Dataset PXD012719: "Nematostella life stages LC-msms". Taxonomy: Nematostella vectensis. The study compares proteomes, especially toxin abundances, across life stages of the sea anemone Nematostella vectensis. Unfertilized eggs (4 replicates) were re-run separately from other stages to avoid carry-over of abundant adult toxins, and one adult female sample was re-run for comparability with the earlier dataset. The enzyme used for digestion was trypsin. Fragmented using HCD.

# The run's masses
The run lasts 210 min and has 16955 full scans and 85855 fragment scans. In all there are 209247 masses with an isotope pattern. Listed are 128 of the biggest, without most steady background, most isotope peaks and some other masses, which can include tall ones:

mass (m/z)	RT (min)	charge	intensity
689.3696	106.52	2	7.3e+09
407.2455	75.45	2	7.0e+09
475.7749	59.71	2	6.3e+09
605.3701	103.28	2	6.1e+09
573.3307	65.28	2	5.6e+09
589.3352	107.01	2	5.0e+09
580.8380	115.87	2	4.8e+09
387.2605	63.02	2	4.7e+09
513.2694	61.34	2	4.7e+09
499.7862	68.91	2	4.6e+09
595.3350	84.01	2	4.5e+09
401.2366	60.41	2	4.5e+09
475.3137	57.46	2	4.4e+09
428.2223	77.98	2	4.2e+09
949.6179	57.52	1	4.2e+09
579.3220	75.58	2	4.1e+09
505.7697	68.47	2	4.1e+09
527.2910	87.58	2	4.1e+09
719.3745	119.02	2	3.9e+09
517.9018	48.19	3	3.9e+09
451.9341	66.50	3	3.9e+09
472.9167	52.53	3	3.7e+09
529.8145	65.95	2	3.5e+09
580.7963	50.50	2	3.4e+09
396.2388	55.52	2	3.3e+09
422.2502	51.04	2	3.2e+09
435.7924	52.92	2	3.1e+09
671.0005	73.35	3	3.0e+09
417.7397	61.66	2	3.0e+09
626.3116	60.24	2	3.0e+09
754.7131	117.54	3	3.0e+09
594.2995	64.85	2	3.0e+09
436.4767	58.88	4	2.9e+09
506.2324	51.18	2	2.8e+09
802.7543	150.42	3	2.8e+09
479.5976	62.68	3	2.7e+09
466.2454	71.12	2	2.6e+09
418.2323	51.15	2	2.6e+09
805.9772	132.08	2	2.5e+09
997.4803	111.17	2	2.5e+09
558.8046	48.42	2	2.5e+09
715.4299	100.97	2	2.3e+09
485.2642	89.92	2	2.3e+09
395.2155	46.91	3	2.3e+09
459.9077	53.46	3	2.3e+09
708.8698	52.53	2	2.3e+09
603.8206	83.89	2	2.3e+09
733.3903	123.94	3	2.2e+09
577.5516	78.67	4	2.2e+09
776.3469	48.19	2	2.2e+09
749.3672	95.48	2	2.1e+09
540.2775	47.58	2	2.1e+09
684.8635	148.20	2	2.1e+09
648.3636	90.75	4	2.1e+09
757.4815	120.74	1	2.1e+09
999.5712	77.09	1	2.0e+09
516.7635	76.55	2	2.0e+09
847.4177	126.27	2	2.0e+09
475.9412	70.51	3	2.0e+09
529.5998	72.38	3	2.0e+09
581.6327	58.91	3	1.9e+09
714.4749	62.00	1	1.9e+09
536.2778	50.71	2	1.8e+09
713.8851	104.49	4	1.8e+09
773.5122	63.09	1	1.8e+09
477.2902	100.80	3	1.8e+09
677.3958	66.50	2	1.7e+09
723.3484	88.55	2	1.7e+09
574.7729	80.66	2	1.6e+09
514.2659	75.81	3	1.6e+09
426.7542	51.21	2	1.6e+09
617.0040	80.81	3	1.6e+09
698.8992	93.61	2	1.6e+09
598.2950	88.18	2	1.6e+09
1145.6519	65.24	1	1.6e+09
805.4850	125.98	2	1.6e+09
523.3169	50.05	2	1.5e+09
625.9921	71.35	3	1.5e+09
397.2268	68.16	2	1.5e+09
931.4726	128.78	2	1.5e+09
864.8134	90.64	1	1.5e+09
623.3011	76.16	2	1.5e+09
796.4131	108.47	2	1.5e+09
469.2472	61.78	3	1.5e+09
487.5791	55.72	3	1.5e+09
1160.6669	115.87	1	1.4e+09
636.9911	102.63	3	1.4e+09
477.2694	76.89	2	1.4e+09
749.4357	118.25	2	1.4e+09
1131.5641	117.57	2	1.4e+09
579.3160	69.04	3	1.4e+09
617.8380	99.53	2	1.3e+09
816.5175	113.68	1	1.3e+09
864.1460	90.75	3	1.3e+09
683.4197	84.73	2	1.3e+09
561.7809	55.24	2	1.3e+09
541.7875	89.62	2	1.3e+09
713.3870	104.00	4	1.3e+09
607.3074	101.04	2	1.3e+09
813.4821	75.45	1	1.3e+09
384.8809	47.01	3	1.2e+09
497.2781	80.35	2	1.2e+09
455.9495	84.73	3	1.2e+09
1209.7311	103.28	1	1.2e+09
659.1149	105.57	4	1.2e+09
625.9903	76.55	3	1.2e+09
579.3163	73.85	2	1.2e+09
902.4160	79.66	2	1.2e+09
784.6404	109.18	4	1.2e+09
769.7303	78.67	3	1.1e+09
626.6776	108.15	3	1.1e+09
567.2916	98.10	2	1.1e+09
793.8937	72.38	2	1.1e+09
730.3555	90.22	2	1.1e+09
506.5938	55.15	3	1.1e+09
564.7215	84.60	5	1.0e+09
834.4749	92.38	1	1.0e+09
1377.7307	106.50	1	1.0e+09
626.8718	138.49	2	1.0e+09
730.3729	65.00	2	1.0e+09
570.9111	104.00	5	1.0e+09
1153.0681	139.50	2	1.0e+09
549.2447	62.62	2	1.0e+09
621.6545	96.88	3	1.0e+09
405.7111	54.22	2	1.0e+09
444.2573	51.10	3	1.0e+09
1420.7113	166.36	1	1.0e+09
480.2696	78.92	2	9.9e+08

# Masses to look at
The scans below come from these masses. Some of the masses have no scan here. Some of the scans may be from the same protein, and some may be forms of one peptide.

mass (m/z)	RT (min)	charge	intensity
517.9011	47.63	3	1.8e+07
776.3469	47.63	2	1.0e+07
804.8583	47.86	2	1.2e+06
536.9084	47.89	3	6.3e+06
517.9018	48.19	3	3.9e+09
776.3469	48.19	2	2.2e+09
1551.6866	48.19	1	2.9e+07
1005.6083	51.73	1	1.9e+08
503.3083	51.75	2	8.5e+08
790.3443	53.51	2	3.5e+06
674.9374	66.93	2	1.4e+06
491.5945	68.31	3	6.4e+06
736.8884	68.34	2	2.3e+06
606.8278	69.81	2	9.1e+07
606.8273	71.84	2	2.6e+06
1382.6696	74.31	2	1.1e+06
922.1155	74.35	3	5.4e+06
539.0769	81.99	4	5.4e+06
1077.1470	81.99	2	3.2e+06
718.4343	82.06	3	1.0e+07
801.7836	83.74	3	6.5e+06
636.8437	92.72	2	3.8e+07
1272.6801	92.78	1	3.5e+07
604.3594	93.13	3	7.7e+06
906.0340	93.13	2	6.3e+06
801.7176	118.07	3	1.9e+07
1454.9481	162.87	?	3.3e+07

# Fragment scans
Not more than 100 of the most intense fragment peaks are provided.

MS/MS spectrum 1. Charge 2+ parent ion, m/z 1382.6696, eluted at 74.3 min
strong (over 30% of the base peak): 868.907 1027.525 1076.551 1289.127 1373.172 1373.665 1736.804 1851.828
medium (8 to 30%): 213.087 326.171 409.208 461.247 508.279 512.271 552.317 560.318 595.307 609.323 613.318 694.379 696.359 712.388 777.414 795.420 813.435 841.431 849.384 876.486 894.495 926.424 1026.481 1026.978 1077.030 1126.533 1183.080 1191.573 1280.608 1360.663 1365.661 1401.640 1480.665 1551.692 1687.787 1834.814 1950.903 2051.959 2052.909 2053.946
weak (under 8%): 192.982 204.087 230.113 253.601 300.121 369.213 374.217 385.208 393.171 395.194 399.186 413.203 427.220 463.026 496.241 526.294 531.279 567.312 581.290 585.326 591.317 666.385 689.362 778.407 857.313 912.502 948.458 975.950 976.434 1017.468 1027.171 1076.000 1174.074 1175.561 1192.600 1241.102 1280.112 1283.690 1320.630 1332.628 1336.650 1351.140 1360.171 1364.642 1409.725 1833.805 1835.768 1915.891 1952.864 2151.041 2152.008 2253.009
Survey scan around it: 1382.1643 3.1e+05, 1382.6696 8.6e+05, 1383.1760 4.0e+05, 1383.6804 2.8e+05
Rank 1: VSPDLTVTVN[Deamidated]GKAC[Carbamidomethyl]EDKVC[Carbamidomethyl]EVSGAAR at M+1 (prob. 90%)
Source protein: Vitellogenin (NEMVEDRAFT_v1g205229, A7S177)
Marked peaks: y4 at 374.217; y5 at 461.247; y6 at 560.318; y7 at 689.362; y8 at 849.384; y9 at 948.458; y10 at 1076.551; y11 at 1191.573; y12 at 1320.630; y13 at 1480.665; y14 at 1551.692; y16 at 1736.804; y16++ at 868.907; y17 at 1851.828; y17++ at 926.424; y18 at 1950.903; y18++ at 975.950; y19 at 2051.959; y19++ at 1026.481; y20 at 2151.041; y20++ at 1076.000; y21++ at 1126.533; y22++ at 1183.080; y24++ at 1289.127; y25++ at 1332.628; b4 at 399.186; b5 at 512.271; b6 at 613.318; b7 at 712.388; b8 at 813.435; b9 at 912.502; b10 at 1027.525; b13 at 1283.690; b16 at 1687.787; y17-H2O at 1833.805; y17-NH3 at 1834.814; y19-H2O++ at 1017.468; y22-H2O++ at 1174.074; y24-H2O++ at 1280.112; y24-NH3++ at 1280.608; b6-H2O at 595.307; b7-H2O at 694.379; b8-H2O at 795.420; b9-H2O at 894.495; a6 at 585.326; parent-H2O++ at 1373.172; parent-NH3++ at 1373.665; int(PD) at 213.087; int(SPD) at 300.121; int(PDL) at 326.171; int(SPDL) at 413.203; int(PDLT) at 427.220; y19++ M+1 at 1026.978

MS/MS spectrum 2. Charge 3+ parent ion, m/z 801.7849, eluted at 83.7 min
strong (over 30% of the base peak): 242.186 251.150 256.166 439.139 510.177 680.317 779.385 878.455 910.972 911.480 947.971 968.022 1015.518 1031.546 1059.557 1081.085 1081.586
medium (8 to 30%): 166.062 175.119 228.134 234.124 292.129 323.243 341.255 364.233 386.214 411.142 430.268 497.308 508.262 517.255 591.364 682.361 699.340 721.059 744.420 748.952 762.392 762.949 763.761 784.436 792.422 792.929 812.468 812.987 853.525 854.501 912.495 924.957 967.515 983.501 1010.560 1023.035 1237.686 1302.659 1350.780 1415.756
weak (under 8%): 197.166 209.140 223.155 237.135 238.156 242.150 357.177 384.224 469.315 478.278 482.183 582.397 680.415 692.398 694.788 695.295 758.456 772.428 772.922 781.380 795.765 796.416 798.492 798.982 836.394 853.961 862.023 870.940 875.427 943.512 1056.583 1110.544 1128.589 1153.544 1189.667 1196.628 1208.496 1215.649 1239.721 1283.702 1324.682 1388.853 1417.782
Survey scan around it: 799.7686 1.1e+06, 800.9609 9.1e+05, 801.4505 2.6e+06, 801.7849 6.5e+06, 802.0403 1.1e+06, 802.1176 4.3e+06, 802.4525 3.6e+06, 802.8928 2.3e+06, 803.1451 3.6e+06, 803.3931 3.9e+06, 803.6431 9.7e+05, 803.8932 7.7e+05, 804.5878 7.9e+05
Rank 1: IKVQINYKLSSLHVVYMPNR at M+1 (prob. 99%)
Source protein: Vitellogenin (NEMVEDRAFT_v1g205229, A7S177)
Marked peaks: y1 at 175.119; y3 at 386.214; y4 at 517.255; y5 at 680.317; y6 at 779.385; y7 at 878.455; y8 at 1015.518; y8++ at 508.262; y9 at 1128.589; y10 at 1215.649; y11 at 1302.659; y12 at 1415.756; y13++ at 772.428; y14++ at 853.961; y15++ at 910.972; y16++ at 967.515; y17++ at 1031.546; y18++ at 1081.085; y18+++ at 721.059; y19+++ at 763.761; b2 at 242.186; b3 at 341.255; b4 at 469.315; b5 at 582.397; b13++ at 762.949; b14++ at 812.468; b15++ at 862.023; y17-NH3++ at 1023.035; b3-H2O at 323.243; parent-NH3+++ at 795.765; y15++ M+1 at 911.480; y16++ M+1 at 968.022; y18++ M+1 at 1081.586

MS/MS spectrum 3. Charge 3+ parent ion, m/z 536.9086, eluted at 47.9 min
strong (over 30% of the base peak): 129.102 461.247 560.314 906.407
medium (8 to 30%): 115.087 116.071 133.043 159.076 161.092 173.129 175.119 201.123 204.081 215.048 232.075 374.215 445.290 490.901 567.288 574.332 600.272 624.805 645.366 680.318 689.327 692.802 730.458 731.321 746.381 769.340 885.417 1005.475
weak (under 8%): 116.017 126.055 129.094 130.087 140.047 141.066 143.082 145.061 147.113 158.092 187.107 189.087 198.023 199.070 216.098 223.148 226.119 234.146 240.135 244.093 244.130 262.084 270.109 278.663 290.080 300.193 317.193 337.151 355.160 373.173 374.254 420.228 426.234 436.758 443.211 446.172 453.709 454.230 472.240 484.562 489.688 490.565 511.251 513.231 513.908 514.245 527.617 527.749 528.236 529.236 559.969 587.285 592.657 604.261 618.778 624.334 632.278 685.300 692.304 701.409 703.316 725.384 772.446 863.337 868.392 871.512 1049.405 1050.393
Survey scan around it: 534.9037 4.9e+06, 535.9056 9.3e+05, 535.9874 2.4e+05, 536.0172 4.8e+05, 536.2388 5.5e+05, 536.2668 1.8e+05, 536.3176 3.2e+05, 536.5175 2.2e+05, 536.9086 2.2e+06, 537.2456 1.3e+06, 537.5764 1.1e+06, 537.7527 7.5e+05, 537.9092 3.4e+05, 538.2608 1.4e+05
Rank 1: AC[Carbamidomethyl]EDKVC[Carbamidomethyl]E[Carbamidomethyl]VSGAAR (prob. 90%)
Source protein: Vitellogenin (NEMVEDRAFT_v1g205229, A7S177)
Marked peaks: y1 at 175.119; y3 at 317.193; y4 at 374.215; y5 at 461.247; y6 at 560.314; y7 at 746.381; y8 at 906.407; y8++ at 453.709; y9 at 1005.475; y10++ at 567.288; y11++ at 624.805; y12++ at 689.327; y13++ at 769.340; y13+++ at 513.231; b2 at 232.075; b6 at 703.316; b7 at 863.337; b8 at 1049.405; y1-NH3 at 158.092; y12-H2O++ at 680.318; b6-H2O at 685.300; a2 at 204.081; int(AA-CO) at 115.087; int(AA) at 143.082; int(SG) at 145.061; int(VS) at 187.107; int(SGA) at 216.098; int(DK) at 244.130; int(C[Carbamidomethyl]E-CO) at 262.084; int(C[Carbamidomethyl]E) at 290.080; int(EDK-H2O) at 355.160; int(EDK) at 373.173; int(VC[Carbamidomethyl]E[Carbamidomethyl]) at 446.172; int(EDKV) at 472.240; imm C(cam) at 133.043

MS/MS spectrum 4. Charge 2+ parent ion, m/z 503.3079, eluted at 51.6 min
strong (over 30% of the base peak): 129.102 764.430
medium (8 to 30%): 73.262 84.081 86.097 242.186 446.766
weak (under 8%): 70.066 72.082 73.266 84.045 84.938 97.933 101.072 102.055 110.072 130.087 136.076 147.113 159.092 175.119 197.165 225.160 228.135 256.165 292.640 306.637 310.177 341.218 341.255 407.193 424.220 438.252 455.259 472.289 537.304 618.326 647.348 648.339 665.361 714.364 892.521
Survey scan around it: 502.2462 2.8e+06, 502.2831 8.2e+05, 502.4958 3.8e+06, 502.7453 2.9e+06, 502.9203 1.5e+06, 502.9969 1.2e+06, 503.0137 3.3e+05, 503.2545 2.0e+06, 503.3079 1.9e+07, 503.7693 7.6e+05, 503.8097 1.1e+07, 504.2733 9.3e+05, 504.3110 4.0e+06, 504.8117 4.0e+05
Rank 1: IKVQINYK (prob. 99%)
Source protein: Vitellogenin (NEMVEDRAFT_v1g205229, A7S177)
Marked peaks: y1 at 147.113; y2 at 310.177; y3 at 424.220; y4 at 537.304; y5 at 665.361; y6 at 764.430; y7 at 892.521; y7++ at 446.766; b2 at 242.186; b3 at 341.255; y1-H2O at 129.102; y1-NH3 at 130.087; y3-NH3 at 407.193; y5-NH3 at 648.339; y7-NH3++ at 438.252; b2-NH3 at 225.160; int(VQ) at 228.135; int(VQI) at 341.218; int(VQIN) at 455.259; imm V at 72.082; imm Q-NH3 at 84.045; imm K-NH3 at 84.081; imm L/I at 86.097; imm Q at 101.072; imm Y at 136.076

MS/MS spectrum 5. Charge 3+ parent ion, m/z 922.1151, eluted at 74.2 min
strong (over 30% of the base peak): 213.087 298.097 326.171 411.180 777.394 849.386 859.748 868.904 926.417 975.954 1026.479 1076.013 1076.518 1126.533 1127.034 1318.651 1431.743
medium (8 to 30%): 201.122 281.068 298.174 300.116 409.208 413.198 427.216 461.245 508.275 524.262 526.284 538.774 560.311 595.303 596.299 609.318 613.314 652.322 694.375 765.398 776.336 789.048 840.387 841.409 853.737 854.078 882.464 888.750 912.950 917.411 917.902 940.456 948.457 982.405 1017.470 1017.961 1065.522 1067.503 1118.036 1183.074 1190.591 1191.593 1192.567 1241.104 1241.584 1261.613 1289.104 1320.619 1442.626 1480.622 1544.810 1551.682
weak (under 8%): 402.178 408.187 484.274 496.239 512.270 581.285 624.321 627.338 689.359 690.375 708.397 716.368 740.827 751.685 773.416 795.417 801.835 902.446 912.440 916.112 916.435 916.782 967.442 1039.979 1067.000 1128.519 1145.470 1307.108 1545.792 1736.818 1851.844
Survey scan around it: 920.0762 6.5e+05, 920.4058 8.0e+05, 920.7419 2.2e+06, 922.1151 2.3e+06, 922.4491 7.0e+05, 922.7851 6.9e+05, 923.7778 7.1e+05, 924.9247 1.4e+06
Rank 1: VSPDLTVTVN[Deamidated]GKAC[Carbamidomethyl]EDKVC[Carbamidomethyl]EVSGAAR at M+1 (prob. 90%)
Source protein: Vitellogenin (NEMVEDRAFT_v1g205229, A7S177)
Marked peaks: y5 at 461.245; y6 at 560.311; y7 at 689.359; y8 at 849.386; y9 at 948.457; y10++ at 538.774; y11 at 1191.593; y11++ at 596.299; y12 at 1320.619; y13++ at 740.827; y14 at 1551.682; y14++ at 776.336; y15++ at 840.387; y16 at 1736.818; y16++ at 868.904; y17 at 1851.844; y17++ at 926.417; y18++ at 975.954; y19++ at 1026.479; y20++ at 1076.013; y21++ at 1126.533; y22++ at 1183.074; y24++ at 1289.104; y24+++ at 859.748; y25+++ at 888.750; b5 at 512.270; b6 at 613.314; y17-H2O++ at 917.411; y17-NH3++ at 917.902; y18-NH3++ at 967.442; y19-H2O++ at 1017.470; y19-NH3++ at 1017.961; y20-H2O++ at 1067.000; y20-NH3++ at 1067.503; y21-NH3++ at 1118.036; b6-H2O at 595.303; b7-H2O at 694.375; b8-H2O at 795.417; a5 at 484.274; parent-NH3+++ at 916.112; int(SPD) at 300.116; int(PDL) at 326.171; int(SPDL) at 413.198; int(PDLT) at 427.216; int(PDLTV) at 526.284; y20++ M+1 at 1076.518; y21++ M+1 at 1127.034

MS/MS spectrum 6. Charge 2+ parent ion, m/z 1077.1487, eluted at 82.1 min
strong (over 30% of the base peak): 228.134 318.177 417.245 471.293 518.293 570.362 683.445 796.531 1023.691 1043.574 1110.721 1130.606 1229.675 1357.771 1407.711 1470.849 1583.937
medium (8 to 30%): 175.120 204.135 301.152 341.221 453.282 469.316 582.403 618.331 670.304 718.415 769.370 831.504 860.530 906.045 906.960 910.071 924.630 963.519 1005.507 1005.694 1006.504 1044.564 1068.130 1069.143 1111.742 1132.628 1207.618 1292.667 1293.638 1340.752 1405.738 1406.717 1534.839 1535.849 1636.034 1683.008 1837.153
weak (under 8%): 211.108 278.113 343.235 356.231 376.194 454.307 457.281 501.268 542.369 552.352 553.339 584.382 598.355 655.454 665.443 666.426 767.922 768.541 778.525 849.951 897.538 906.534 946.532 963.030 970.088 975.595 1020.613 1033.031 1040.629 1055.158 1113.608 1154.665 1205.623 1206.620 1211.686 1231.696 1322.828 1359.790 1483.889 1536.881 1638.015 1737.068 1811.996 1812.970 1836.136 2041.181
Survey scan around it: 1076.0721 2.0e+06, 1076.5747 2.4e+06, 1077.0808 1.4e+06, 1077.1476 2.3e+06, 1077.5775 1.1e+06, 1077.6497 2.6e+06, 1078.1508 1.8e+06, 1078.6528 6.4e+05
Rank 1: ITKQVIIKVSPDLTVTVNGK (prob. 99%)
Source protein: Vitellogenin (NEMVEDRAFT_v1g205229, A7S177)
Marked peaks: y2 at 204.135; y3 at 318.177; y4 at 417.245; y5 at 518.293; y7 at 718.415; y8 at 831.504; y9 at 946.532; y10 at 1043.574; y11 at 1130.606; y12 at 1229.675; y13 at 1357.771; y14 at 1470.849; y15 at 1583.937; y16 at 1683.008; y17++ at 906.045; y18++ at 970.088; y19++ at 1020.613; b3 at 343.235; b4 at 471.293; b5 at 570.362; b6 at 683.445; b7 at 796.531; b8 at 924.630; b9 at 1023.691; b10 at 1110.721; b12 at 1322.828; b15 at 1636.034; b16 at 1737.068; b17 at 1836.136; b18++ at 975.595; y3-NH3 at 301.152; y5-NH3 at 501.268; y12-H2O at 1211.686; y13-NH3 at 1340.752; y17-NH3++ at 897.538; b4-H2O at 453.282; b5-H2O at 552.352; b5-NH3 at 553.339; b6-H2O at 665.443; b6-NH3 at 666.426; b7-H2O at 778.525; b9-H2O at 1005.694; b16-NH3++ at 860.530; a5 at 542.369; a6 at 655.454; parent-H2O++ at 1068.130; int(QV) at 228.134; int(QVI) at 341.221; int(KQV) at 356.231; int(QVII) at 454.307; int(TKQV) at 457.281; int(KQVI) at 469.316

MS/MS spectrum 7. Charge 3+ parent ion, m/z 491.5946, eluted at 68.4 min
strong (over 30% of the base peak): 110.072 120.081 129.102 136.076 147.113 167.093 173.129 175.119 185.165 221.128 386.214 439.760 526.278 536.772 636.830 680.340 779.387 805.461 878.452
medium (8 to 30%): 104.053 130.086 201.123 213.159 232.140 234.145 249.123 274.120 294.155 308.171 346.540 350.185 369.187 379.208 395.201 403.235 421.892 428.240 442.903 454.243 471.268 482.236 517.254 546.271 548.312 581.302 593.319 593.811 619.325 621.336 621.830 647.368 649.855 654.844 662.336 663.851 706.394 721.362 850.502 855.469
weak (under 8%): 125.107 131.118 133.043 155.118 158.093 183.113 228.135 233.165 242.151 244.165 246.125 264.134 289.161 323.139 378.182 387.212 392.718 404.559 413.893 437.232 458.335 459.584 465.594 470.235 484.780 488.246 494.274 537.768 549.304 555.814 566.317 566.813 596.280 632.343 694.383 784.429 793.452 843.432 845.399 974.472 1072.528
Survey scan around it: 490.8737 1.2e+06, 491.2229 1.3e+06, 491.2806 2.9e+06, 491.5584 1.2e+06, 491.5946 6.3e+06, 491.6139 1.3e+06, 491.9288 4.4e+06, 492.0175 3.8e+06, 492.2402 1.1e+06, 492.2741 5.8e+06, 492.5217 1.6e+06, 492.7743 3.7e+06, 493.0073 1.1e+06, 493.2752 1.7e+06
Rank 1: LSSLH[Carbamidomethyl]VVYMPNR (prob. 90%)
Source protein: Vitellogenin (NEMVEDRAFT_v1g205229, A7S177)
Marked peaks: y1 at 175.119; y2 at 289.161; y3 at 386.214; y4 at 517.254; y6 at 779.387; y7 at 878.452; y8 at 1072.528; y8++ at 536.772; y9++ at 593.319; y10++ at 636.830; y11++ at 680.340; b2 at 201.123; b6 at 694.383; b7 at 793.452; y1-NH3 at 158.093; y3-NH3 at 369.187; b2-H2O at 183.113; a2 at 173.129; int(SLH[Carbamidomethyl]) at 395.201; int(SSLH[Carbamidomethyl]) at 482.236; int(SLH[Carbamidomethyl]V) at 494.274; imm M at 104.053; imm H at 110.072; imm Y at 136.076

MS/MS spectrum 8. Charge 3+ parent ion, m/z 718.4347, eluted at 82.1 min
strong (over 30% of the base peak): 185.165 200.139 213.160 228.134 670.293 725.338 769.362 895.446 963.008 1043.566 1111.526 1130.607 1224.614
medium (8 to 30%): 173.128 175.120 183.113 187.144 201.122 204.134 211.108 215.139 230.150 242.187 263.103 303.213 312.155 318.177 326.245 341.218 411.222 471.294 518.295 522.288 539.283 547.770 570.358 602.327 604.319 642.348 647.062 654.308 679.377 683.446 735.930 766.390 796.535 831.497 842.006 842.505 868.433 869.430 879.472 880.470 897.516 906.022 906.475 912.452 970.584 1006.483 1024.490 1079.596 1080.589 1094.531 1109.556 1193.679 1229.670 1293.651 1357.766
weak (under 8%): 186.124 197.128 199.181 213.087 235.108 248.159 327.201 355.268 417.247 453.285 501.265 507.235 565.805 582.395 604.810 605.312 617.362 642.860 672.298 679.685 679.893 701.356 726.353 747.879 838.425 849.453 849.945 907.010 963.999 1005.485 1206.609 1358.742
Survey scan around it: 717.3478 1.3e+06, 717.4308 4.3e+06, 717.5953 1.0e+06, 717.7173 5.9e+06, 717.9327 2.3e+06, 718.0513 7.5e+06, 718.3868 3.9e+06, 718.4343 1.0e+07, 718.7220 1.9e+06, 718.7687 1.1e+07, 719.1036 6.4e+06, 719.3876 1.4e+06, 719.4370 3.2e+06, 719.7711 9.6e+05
The same neutral mass as scan 6, in a different charge state and at about the same time. The peaks in common include scan 6's y3, y4, y5, y8, y10, y11, y12 and y13.
Rank 1: ITKQVIIKVSPDLTVTVNGK (prob. 99%)
Source protein: Vitellogenin (NEMVEDRAFT_v1g205229, A7S177)
Marked peaks: y2 at 204.134; y3 at 318.177; y4 at 417.247; y5 at 518.295; y6 at 617.362; y8 at 831.497; y10 at 1043.566; y10++ at 522.288; y11 at 1130.607; y11++ at 565.805; y12 at 1229.670; y13 at 1357.766; y13++ at 679.377; y14++ at 735.930; y16++ at 842.006; y17++ at 906.022; y18+++ at 647.062; b2 at 215.139; b4 at 471.294; b5 at 570.358; b6 at 683.446; b7 at 796.535; y2-H2O at 186.124; y5-NH3 at 501.265; y17-NH3++ at 897.516; b2-H2O at 197.128; b4-H2O at 453.285; a2 at 187.144; int(VII) at 326.245; int(QVI) at 341.218; int(IIK) at 355.268; y16++ M+1 at 842.505

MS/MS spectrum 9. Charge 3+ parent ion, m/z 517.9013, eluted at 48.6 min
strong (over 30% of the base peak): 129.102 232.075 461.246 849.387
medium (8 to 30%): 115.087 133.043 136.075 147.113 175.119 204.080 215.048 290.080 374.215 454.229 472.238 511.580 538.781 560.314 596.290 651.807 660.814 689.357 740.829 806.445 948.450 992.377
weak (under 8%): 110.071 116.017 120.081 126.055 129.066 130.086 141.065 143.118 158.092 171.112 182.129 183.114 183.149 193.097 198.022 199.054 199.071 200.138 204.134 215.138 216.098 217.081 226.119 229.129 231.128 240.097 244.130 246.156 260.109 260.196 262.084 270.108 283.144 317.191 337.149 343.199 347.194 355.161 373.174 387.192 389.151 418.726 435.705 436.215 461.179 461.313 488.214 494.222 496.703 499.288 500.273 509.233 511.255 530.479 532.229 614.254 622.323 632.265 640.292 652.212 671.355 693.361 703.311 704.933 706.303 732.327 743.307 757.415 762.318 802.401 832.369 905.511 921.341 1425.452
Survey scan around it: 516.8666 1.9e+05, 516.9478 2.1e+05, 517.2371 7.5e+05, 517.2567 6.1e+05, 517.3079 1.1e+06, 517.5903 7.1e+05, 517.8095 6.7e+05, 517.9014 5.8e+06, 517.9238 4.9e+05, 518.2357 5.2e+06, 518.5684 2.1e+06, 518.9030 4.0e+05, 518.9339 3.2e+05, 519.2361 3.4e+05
Relative to scan 3, this peptide measures about 57.02 Da lighter. Recurring here: that scan's b2, b6, y1, y3, y4, y5 and y6. Moved by the same mass, divided by the ion's charge: that scan's b8 to 992.377, y7 to 689.357, y8 to 849.387, y9 to 948.450, y10++ to 538.781.
Rank 1: AC[Carbamidomethyl]EDKVC[Carbamidomethyl]EVSGAAR (prob. 99%)
Source protein: Vitellogenin (NEMVEDRAFT_v1g205229, A7S177)
Marked peaks: y1 at 175.119; y2 at 246.156; y3 at 317.191; y4 at 374.215; y5 at 461.246; y5++ at 231.128; y6 at 560.314; y7 at 689.357; y8 at 849.387; y9 at 948.450; y10++ at 538.781; y11++ at 596.290; y12++ at 660.814; y13++ at 740.829; y13+++ at 494.222; b2 at 232.075; b6 at 703.311; b8 at 992.377; y1-NH3 at 158.092; y2-NH3 at 229.129; y8-NH3 at 832.369; y12-H2O++ at 651.807; a2 at 204.080; int(GA) at 129.066; int(SGA) at 216.098; int(DK) at 244.130; int(C[Carbamidomethyl]E-CO) at 262.084; int(C[Carbamidomethyl]E) at 290.080; int(DKV) at 343.199; int(EDK-H2O) at 355.161; int(EDK) at 373.174; int(VC[Carbamidomethyl]E) at 389.151; int(EDKV) at 472.238; int(VC[Carbamidomethyl]EV) at 488.214; imm C(cam) at 133.043

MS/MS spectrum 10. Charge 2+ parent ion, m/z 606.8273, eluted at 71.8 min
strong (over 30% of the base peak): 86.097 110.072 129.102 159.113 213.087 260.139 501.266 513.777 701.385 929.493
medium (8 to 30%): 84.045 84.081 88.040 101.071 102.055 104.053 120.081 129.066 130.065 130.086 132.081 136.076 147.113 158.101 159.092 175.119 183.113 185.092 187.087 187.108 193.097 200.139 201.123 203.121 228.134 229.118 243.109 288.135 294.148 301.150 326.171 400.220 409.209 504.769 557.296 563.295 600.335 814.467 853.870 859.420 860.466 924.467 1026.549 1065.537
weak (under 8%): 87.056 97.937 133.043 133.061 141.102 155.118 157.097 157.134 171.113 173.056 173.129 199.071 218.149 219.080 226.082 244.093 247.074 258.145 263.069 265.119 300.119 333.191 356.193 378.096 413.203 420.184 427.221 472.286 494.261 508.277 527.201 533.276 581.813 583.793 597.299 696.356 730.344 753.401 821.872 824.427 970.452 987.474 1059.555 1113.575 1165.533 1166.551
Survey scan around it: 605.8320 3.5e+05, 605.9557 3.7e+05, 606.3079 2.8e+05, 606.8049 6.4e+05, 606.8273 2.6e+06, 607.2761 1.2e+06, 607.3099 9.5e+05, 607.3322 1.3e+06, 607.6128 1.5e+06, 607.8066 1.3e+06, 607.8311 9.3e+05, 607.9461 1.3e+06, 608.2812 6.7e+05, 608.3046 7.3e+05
Rank 1: VSPDLTVTVN[Ammonia-loss]GK (prob. 70%); or other (prob. 30%)
Source protein: Vitellogenin (NEMVEDRAFT_v1g205229, A7S177), if the peptide is right
Marked peaks: y1 at 147.113; y3 at 301.150; y4 at 400.220; y5 at 501.266; y6 at 600.335; y7 at 701.385; y8 at 814.467; y9 at 929.493; y10 at 1026.549; y10++ at 513.777; y11 at 1113.575; y11++ at 557.296; b2 at 187.108; y1-H2O at 129.102; y1-NH3 at 130.086; y10-H2O++ at 504.769; b5-H2O at 494.261; a2 at 159.113; int(SPD) at 300.119; int(PDL) at 326.171; int(SPDL) at 413.203; int(PDLT) at 427.221; imm K-NH3 at 84.081; imm L/I at 86.097; imm D at 88.040

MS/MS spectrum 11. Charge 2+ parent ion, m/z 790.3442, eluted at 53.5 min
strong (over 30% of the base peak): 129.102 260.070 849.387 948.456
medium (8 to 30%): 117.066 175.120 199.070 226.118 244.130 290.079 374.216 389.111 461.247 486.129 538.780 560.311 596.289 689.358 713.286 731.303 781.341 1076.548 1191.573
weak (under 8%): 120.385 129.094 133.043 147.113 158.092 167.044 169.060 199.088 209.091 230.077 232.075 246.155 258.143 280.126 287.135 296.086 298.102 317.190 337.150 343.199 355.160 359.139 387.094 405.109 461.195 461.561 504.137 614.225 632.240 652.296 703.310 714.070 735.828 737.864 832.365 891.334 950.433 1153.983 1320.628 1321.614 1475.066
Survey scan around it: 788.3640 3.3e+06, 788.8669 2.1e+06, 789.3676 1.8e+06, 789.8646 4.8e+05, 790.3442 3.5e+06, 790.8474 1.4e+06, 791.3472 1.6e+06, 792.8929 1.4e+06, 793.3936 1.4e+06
Against scan 9, the neutral mass is about 27.99 Da heavier. Shared peaks include scan 9's y4, y5, y6, y7, y8, y9, y10++ and y11++. Shifted by that mass: scan 9's b2 to 260.070, b6 to 731.303.
Rank 1: [Formyl]-AC[Carbamidomethyl]EDKVC[Carbamidomethyl]EVSGAAR (prob. 90%)
Source protein: Vitellogenin (NEMVEDRAFT_v1g205229, A7S177)
Marked peaks: y1 at 175.120; y2 at 246.155; y3 at 317.190; y4 at 374.216; y5 at 461.247; y6 at 560.311; y7 at 689.358; y8 at 849.387; y9 at 948.456; y10 at 1076.548; y10++ at 538.780; y11 at 1191.573; y11++ at 596.289; y12 at 1320.628; b2 at 260.070; b3 at 389.111; b4 at 504.137; b5 at 632.240; b6 at 731.303; b7 at 891.334; y1-NH3 at 158.092; y8-NH3 at 832.365; y12-NH3++ at 652.296; b4-H2O at 486.129; b5-H2O at 614.225; b6-H2O at 713.286; a2 at 232.075; a6 at 703.310; parent-H2O++ at 781.341; int(DK) at 244.130; int(SGAA) at 287.135; int(C[Carbamidomethyl]E) at 290.079; int(DKV) at 343.199; int(C[Carbamidomethyl]ED-H2O) at 387.094; int(C[Carbamidomethyl]ED) at 405.109; imm C(cam) at 133.043

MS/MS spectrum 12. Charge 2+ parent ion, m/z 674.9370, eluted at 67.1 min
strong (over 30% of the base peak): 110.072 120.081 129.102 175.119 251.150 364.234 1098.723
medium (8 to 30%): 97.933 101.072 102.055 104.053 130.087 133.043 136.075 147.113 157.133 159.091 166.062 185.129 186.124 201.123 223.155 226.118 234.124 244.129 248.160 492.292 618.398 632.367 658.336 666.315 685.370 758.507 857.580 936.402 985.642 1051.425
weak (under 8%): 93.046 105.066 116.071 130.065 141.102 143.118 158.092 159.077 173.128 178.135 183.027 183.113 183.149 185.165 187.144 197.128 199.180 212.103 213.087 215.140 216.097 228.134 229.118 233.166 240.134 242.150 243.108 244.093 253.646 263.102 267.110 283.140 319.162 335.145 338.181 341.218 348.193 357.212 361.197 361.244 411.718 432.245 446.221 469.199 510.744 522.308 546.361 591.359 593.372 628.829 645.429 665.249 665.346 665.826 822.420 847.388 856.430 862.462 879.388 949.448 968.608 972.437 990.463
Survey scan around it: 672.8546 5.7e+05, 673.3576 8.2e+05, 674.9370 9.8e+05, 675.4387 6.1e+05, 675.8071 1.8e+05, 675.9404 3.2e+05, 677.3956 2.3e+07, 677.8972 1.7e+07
Rank 1: LHLQVIVK[Carbamidomethyl]ITK (prob. 90%)
Source protein: Vitellogenin (NEMVEDRAFT_v1g205229, A7S177)
Marked peaks: y1 at 147.113; y2 at 248.160; y3 at 361.244; y4 at 546.361; y5 at 645.429; y6 at 758.507; y7 at 857.580; y8 at 985.642; y9 at 1098.723; y10++ at 618.398; b2 at 251.150; b3 at 364.234; b4 at 492.292; b5 at 591.359; y1-H2O at 129.102; y1-NH3 at 130.087; y8-NH3 at 968.608; b10-NH3++ at 593.372; a2 at 223.155; int(LQV) at 341.218; imm Q at 101.072; imm H at 110.072

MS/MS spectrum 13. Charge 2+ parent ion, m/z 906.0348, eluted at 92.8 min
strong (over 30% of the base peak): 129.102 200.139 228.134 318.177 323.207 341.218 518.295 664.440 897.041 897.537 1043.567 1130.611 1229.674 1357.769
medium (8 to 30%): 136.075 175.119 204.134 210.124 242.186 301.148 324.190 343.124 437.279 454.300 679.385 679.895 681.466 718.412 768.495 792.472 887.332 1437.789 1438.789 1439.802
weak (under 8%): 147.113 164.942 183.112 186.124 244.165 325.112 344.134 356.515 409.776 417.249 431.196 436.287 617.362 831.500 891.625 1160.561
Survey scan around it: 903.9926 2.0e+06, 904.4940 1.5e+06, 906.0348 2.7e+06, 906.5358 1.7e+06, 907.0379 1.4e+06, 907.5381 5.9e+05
Relative to scan 8, the neutral mass is about 342.23 Da lighter. Shared peaks include scan 8's y5, y6, y8, y10, y11, y12, y13 and y13++. Moved by the same mass: that scan's b5 to 228.134 (b2 here), b6 to 341.218 (b3 here), b7 to 454.300 (b4 here).
Rank 1: QVIIKVSPDLTVTVNGK (prob. 99%)
Source protein: Vitellogenin (NEMVEDRAFT_v1g205229, A7S177)
Marked peaks: y1 at 147.113; y2 at 204.134; y3 at 318.177; y4 at 417.249; y5 at 518.295; y6 at 617.362; y7 at 718.412; y8 at 831.500; y10 at 1043.567; y11 at 1130.611; y12 at 1229.674; y13 at 1357.769; y13++ at 679.385; y15++ at 792.472; b2 at 228.134; b3 at 341.218; b4 at 454.300; b6 at 681.466; b7 at 768.495; y1-H2O at 129.102; y2-H2O at 186.124; y3-NH3 at 301.148; b2-H2O at 210.124; b3-H2O at 323.207; b3-NH3 at 324.190; b4-H2O at 436.287; b4-NH3 at 437.279; b6-NH3 at 664.440; a2 at 200.139; parent-H2O++ at 897.041; int(IK) at 242.186; parent-H2O++ M+1 at 897.537

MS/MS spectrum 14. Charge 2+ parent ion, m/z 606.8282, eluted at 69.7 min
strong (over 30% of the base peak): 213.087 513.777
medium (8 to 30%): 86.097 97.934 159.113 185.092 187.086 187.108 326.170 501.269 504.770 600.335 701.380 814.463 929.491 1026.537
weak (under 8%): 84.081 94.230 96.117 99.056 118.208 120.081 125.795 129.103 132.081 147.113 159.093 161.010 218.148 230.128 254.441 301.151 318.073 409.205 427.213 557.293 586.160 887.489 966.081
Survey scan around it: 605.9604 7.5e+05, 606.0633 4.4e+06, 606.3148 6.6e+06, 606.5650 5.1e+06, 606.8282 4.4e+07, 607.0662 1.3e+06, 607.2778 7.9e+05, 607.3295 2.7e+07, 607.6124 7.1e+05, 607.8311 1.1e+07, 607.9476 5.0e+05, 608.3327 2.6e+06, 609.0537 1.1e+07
Rank 1: VSPDLTVTVN[Ammonia-loss]GK (prob. 75%); or other (prob. 25%)
Source protein: Vitellogenin (NEMVEDRAFT_v1g205229, A7S177), if the peptide is right
Marked peaks: y1 at 147.113; y3 at 301.151; y5 at 501.269; y6 at 600.335; y7 at 701.380; y8 at 814.463; y9 at 929.491; y10 at 1026.537; y10++ at 513.777; y11++ at 557.293; b2 at 187.108; y1-H2O at 129.103; y10-H2O++ at 504.770; a2 at 159.113; int(SP) at 185.092; int(PD) at 213.087; int(PDL) at 326.170; imm K-NH3 at 84.081; imm L/I at 86.097

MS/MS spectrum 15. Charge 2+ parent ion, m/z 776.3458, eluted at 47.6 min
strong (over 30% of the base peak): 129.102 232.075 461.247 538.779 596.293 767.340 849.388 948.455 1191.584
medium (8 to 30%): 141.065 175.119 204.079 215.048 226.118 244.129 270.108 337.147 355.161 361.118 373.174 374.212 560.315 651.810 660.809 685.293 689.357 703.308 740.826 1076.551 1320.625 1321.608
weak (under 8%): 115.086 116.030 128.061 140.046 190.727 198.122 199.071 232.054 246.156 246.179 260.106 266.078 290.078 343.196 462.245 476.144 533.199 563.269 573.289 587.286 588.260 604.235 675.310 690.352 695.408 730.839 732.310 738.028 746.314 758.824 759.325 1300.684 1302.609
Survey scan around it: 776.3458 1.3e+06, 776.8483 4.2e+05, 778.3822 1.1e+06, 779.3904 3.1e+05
Same neutral mass as scan 9, at another charge. The peaks in common include scan 9's y6, y7, y8, y9, y10++, y11++, y12++ and y13++.
Rank 1: AC[Carbamidomethyl]EDKVC[Carbamidomethyl]EVSGAAR (prob. 99%)
Source protein: Vitellogenin (NEMVEDRAFT_v1g205229, A7S177)
Marked peaks: y1 at 175.119; y2 at 246.156; y4 at 374.212; y5 at 461.247; y6 at 560.315; y7 at 689.357; y8 at 849.388; y9 at 948.455; y10 at 1076.551; y10++ at 538.779; y11 at 1191.584; y11++ at 596.293; y12 at 1320.625; y12++ at 660.809; y13++ at 740.826; b2 at 232.075; b3 at 361.118; b4 at 476.144; b5 at 604.235; b6 at 703.308; y11-H2O++ at 587.286; y12-H2O at 1302.609; y12-H2O++ at 651.810; y13-NH3++ at 732.310; b6-H2O at 685.293; a2 at 204.079; a6 at 675.310; parent-H2O++ at 767.340; int(DK) at 244.129; int(VC[Carbamidomethyl]) at 260.106; int(C[Carbamidomethyl]E) at 290.078; int(DKV) at 343.196; int(EDK-H2O) at 355.161; int(EDK) at 373.174; int(C[Carbamidomethyl]EDK) at 533.199

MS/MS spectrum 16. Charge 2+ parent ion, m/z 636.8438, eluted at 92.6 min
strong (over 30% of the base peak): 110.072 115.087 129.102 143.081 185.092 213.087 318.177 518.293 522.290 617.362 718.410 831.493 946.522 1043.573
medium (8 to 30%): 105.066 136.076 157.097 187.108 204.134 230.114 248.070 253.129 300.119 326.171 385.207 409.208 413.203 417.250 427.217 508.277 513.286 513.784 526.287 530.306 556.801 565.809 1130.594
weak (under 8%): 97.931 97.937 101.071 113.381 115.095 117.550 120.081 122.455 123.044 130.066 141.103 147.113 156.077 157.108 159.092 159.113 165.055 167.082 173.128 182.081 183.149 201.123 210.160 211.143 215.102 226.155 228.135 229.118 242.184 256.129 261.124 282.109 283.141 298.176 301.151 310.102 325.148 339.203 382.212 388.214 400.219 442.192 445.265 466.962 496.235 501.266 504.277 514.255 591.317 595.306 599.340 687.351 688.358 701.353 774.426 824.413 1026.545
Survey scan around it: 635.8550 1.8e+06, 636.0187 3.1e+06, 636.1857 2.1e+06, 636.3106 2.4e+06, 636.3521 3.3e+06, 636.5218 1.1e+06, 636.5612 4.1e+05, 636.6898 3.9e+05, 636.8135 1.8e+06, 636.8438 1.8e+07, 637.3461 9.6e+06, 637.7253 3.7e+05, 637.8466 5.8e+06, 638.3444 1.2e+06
Against scan 13, this peptide measures about 538.38 Da lighter. Recurring here: that scan's y3, y4, y5, y6, y7, y8, y10 and y11. Shifted by that mass: scan 13's b6 to 143.081 (b1 here), b7 to 230.114 (b2 here).
Rank 1: [Carbamyl]-VSPDLTVTVNGK (prob. 85%); or other (prob. 15%)
Source protein: Vitellogenin (NEMVEDRAFT_v1g205229, A7S177)
Marked peaks: y1 at 147.113; y2 at 204.134; y3 at 318.177; y4 at 417.250; y5 at 518.293; y6 at 617.362; y7 at 718.410; y8 at 831.493; y9 at 946.522; y10 at 1043.573; y10++ at 522.290; y11 at 1130.594; y11++ at 565.809; b1 at 143.081; b2 at 230.114; b4 at 442.192; y1-H2O at 129.102; y2-NH3 at 187.108; y3-NH3 at 301.151; y4-NH3 at 400.219; y5-NH3 at 501.266; y10-NH3 at 1026.545; y10-H2O++ at 513.286; y11-H2O++ at 556.801; a1 at 115.087; int(SP-CO) at 157.097; int(SP-H2O) at 167.082; int(TV-CO) at 173.128; int(SP) at 185.092; int(TV) at 201.123; int(PD) at 213.087; int(DL) at 229.118; int(SPD-H2O) at 282.109; int(SPD) at 300.119; int(PDL) at 326.171; int(SPDL) at 413.203; int(PDLT) at 427.217; int(PDLTV) at 526.287; y10-H2O++ M+1 at 513.784

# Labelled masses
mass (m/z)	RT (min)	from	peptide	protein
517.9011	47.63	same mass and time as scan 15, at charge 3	AC[Carbamidomethyl]EDKVC[Carbamidomethyl]EVSGAAR	Vitellogenin (A7S177)
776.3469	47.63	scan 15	AC[Carbamidomethyl]EDKVC[Carbamidomethyl]EVSGAAR	Vitellogenin (A7S177)
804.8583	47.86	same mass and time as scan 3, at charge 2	AC[Carbamidomethyl]EDKVC[Carbamidomethyl]E[Carbamidomethyl]VSGAAR	Vitellogenin (A7S177)
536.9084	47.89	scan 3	AC[Carbamidomethyl]EDKVC[Carbamidomethyl]E[Carbamidomethyl]VSGAAR	Vitellogenin (A7S177)
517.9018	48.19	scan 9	AC[Carbamidomethyl]EDKVC[Carbamidomethyl]EVSGAAR	Vitellogenin (A7S177)
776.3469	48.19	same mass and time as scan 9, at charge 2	AC[Carbamidomethyl]EDKVC[Carbamidomethyl]EVSGAAR	Vitellogenin (A7S177)
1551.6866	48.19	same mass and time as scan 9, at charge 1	AC[Carbamidomethyl]EDKVC[Carbamidomethyl]EVSGAAR	Vitellogenin (A7S177)
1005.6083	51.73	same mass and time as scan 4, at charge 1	IKVQINYK	Vitellogenin (A7S177)
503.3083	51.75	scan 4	IKVQINYK	Vitellogenin (A7S177)
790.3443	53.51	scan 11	[Formyl]-AC[Carbamidomethyl]EDKVC[Carbamidomethyl]EVSGAAR	Vitellogenin (A7S177)
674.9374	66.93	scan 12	LHLQVIVK[Carbamidomethyl]ITK	Vitellogenin (A7S177)
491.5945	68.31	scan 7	LSSLH[Carbamidomethyl]VVYMPNR	Vitellogenin (A7S177)
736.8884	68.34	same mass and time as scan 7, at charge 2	LSSLH[Carbamidomethyl]VVYMPNR	Vitellogenin (A7S177)
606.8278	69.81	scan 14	VSPDLTVTVN[Ammonia-loss]GK (uncertain)	Vitellogenin (A7S177), if the peptide is right
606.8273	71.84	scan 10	VSPDLTVTVN[Ammonia-loss]GK (uncertain)	Vitellogenin (A7S177), if the peptide is right
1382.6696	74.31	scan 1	VSPDLTVTVN[Deamidated]GKAC[Carbamidomethyl]EDKVC[Carbamidomethyl]EVSGAAR at M+1	Vitellogenin (A7S177)
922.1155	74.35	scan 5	VSPDLTVTVN[Deamidated]GKAC[Carbamidomethyl]EDKVC[Carbamidomethyl]EVSGAAR at M+1	Vitellogenin (A7S177)
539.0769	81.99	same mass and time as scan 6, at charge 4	ITKQVIIKVSPDLTVTVNGK	Vitellogenin (A7S177)
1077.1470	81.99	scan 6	ITKQVIIKVSPDLTVTVNGK	Vitellogenin (A7S177)
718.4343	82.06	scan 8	ITKQVIIKVSPDLTVTVNGK	Vitellogenin (A7S177)
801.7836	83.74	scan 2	IKVQINYKLSSLHVVYMPNR at M+1	Vitellogenin (A7S177)
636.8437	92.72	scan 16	[Carbamyl]-VSPDLTVTVNGK	Vitellogenin (A7S177)
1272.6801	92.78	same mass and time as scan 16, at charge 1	[Carbamyl]-VSPDLTVTVNGK	Vitellogenin (A7S177)
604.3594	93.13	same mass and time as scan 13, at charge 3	QVIIKVSPDLTVTVNGK	Vitellogenin (A7S177)
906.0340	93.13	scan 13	QVIIKVSPDLTVTVNGK	Vitellogenin (A7S177)
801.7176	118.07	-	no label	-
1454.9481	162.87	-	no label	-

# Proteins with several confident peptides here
- Scans 1, 2, 3, 4, 5, 6, 7, 8, 9, 11, 12, 13, 15 and 16: 9 peptides of Vitellogenin (NEMVEDRAFT_v1g205229, A7S177). These scans cover residues 1370-1411 and 1419-1438 of its 1488 residues. Scans 10 and 14 may belong here too.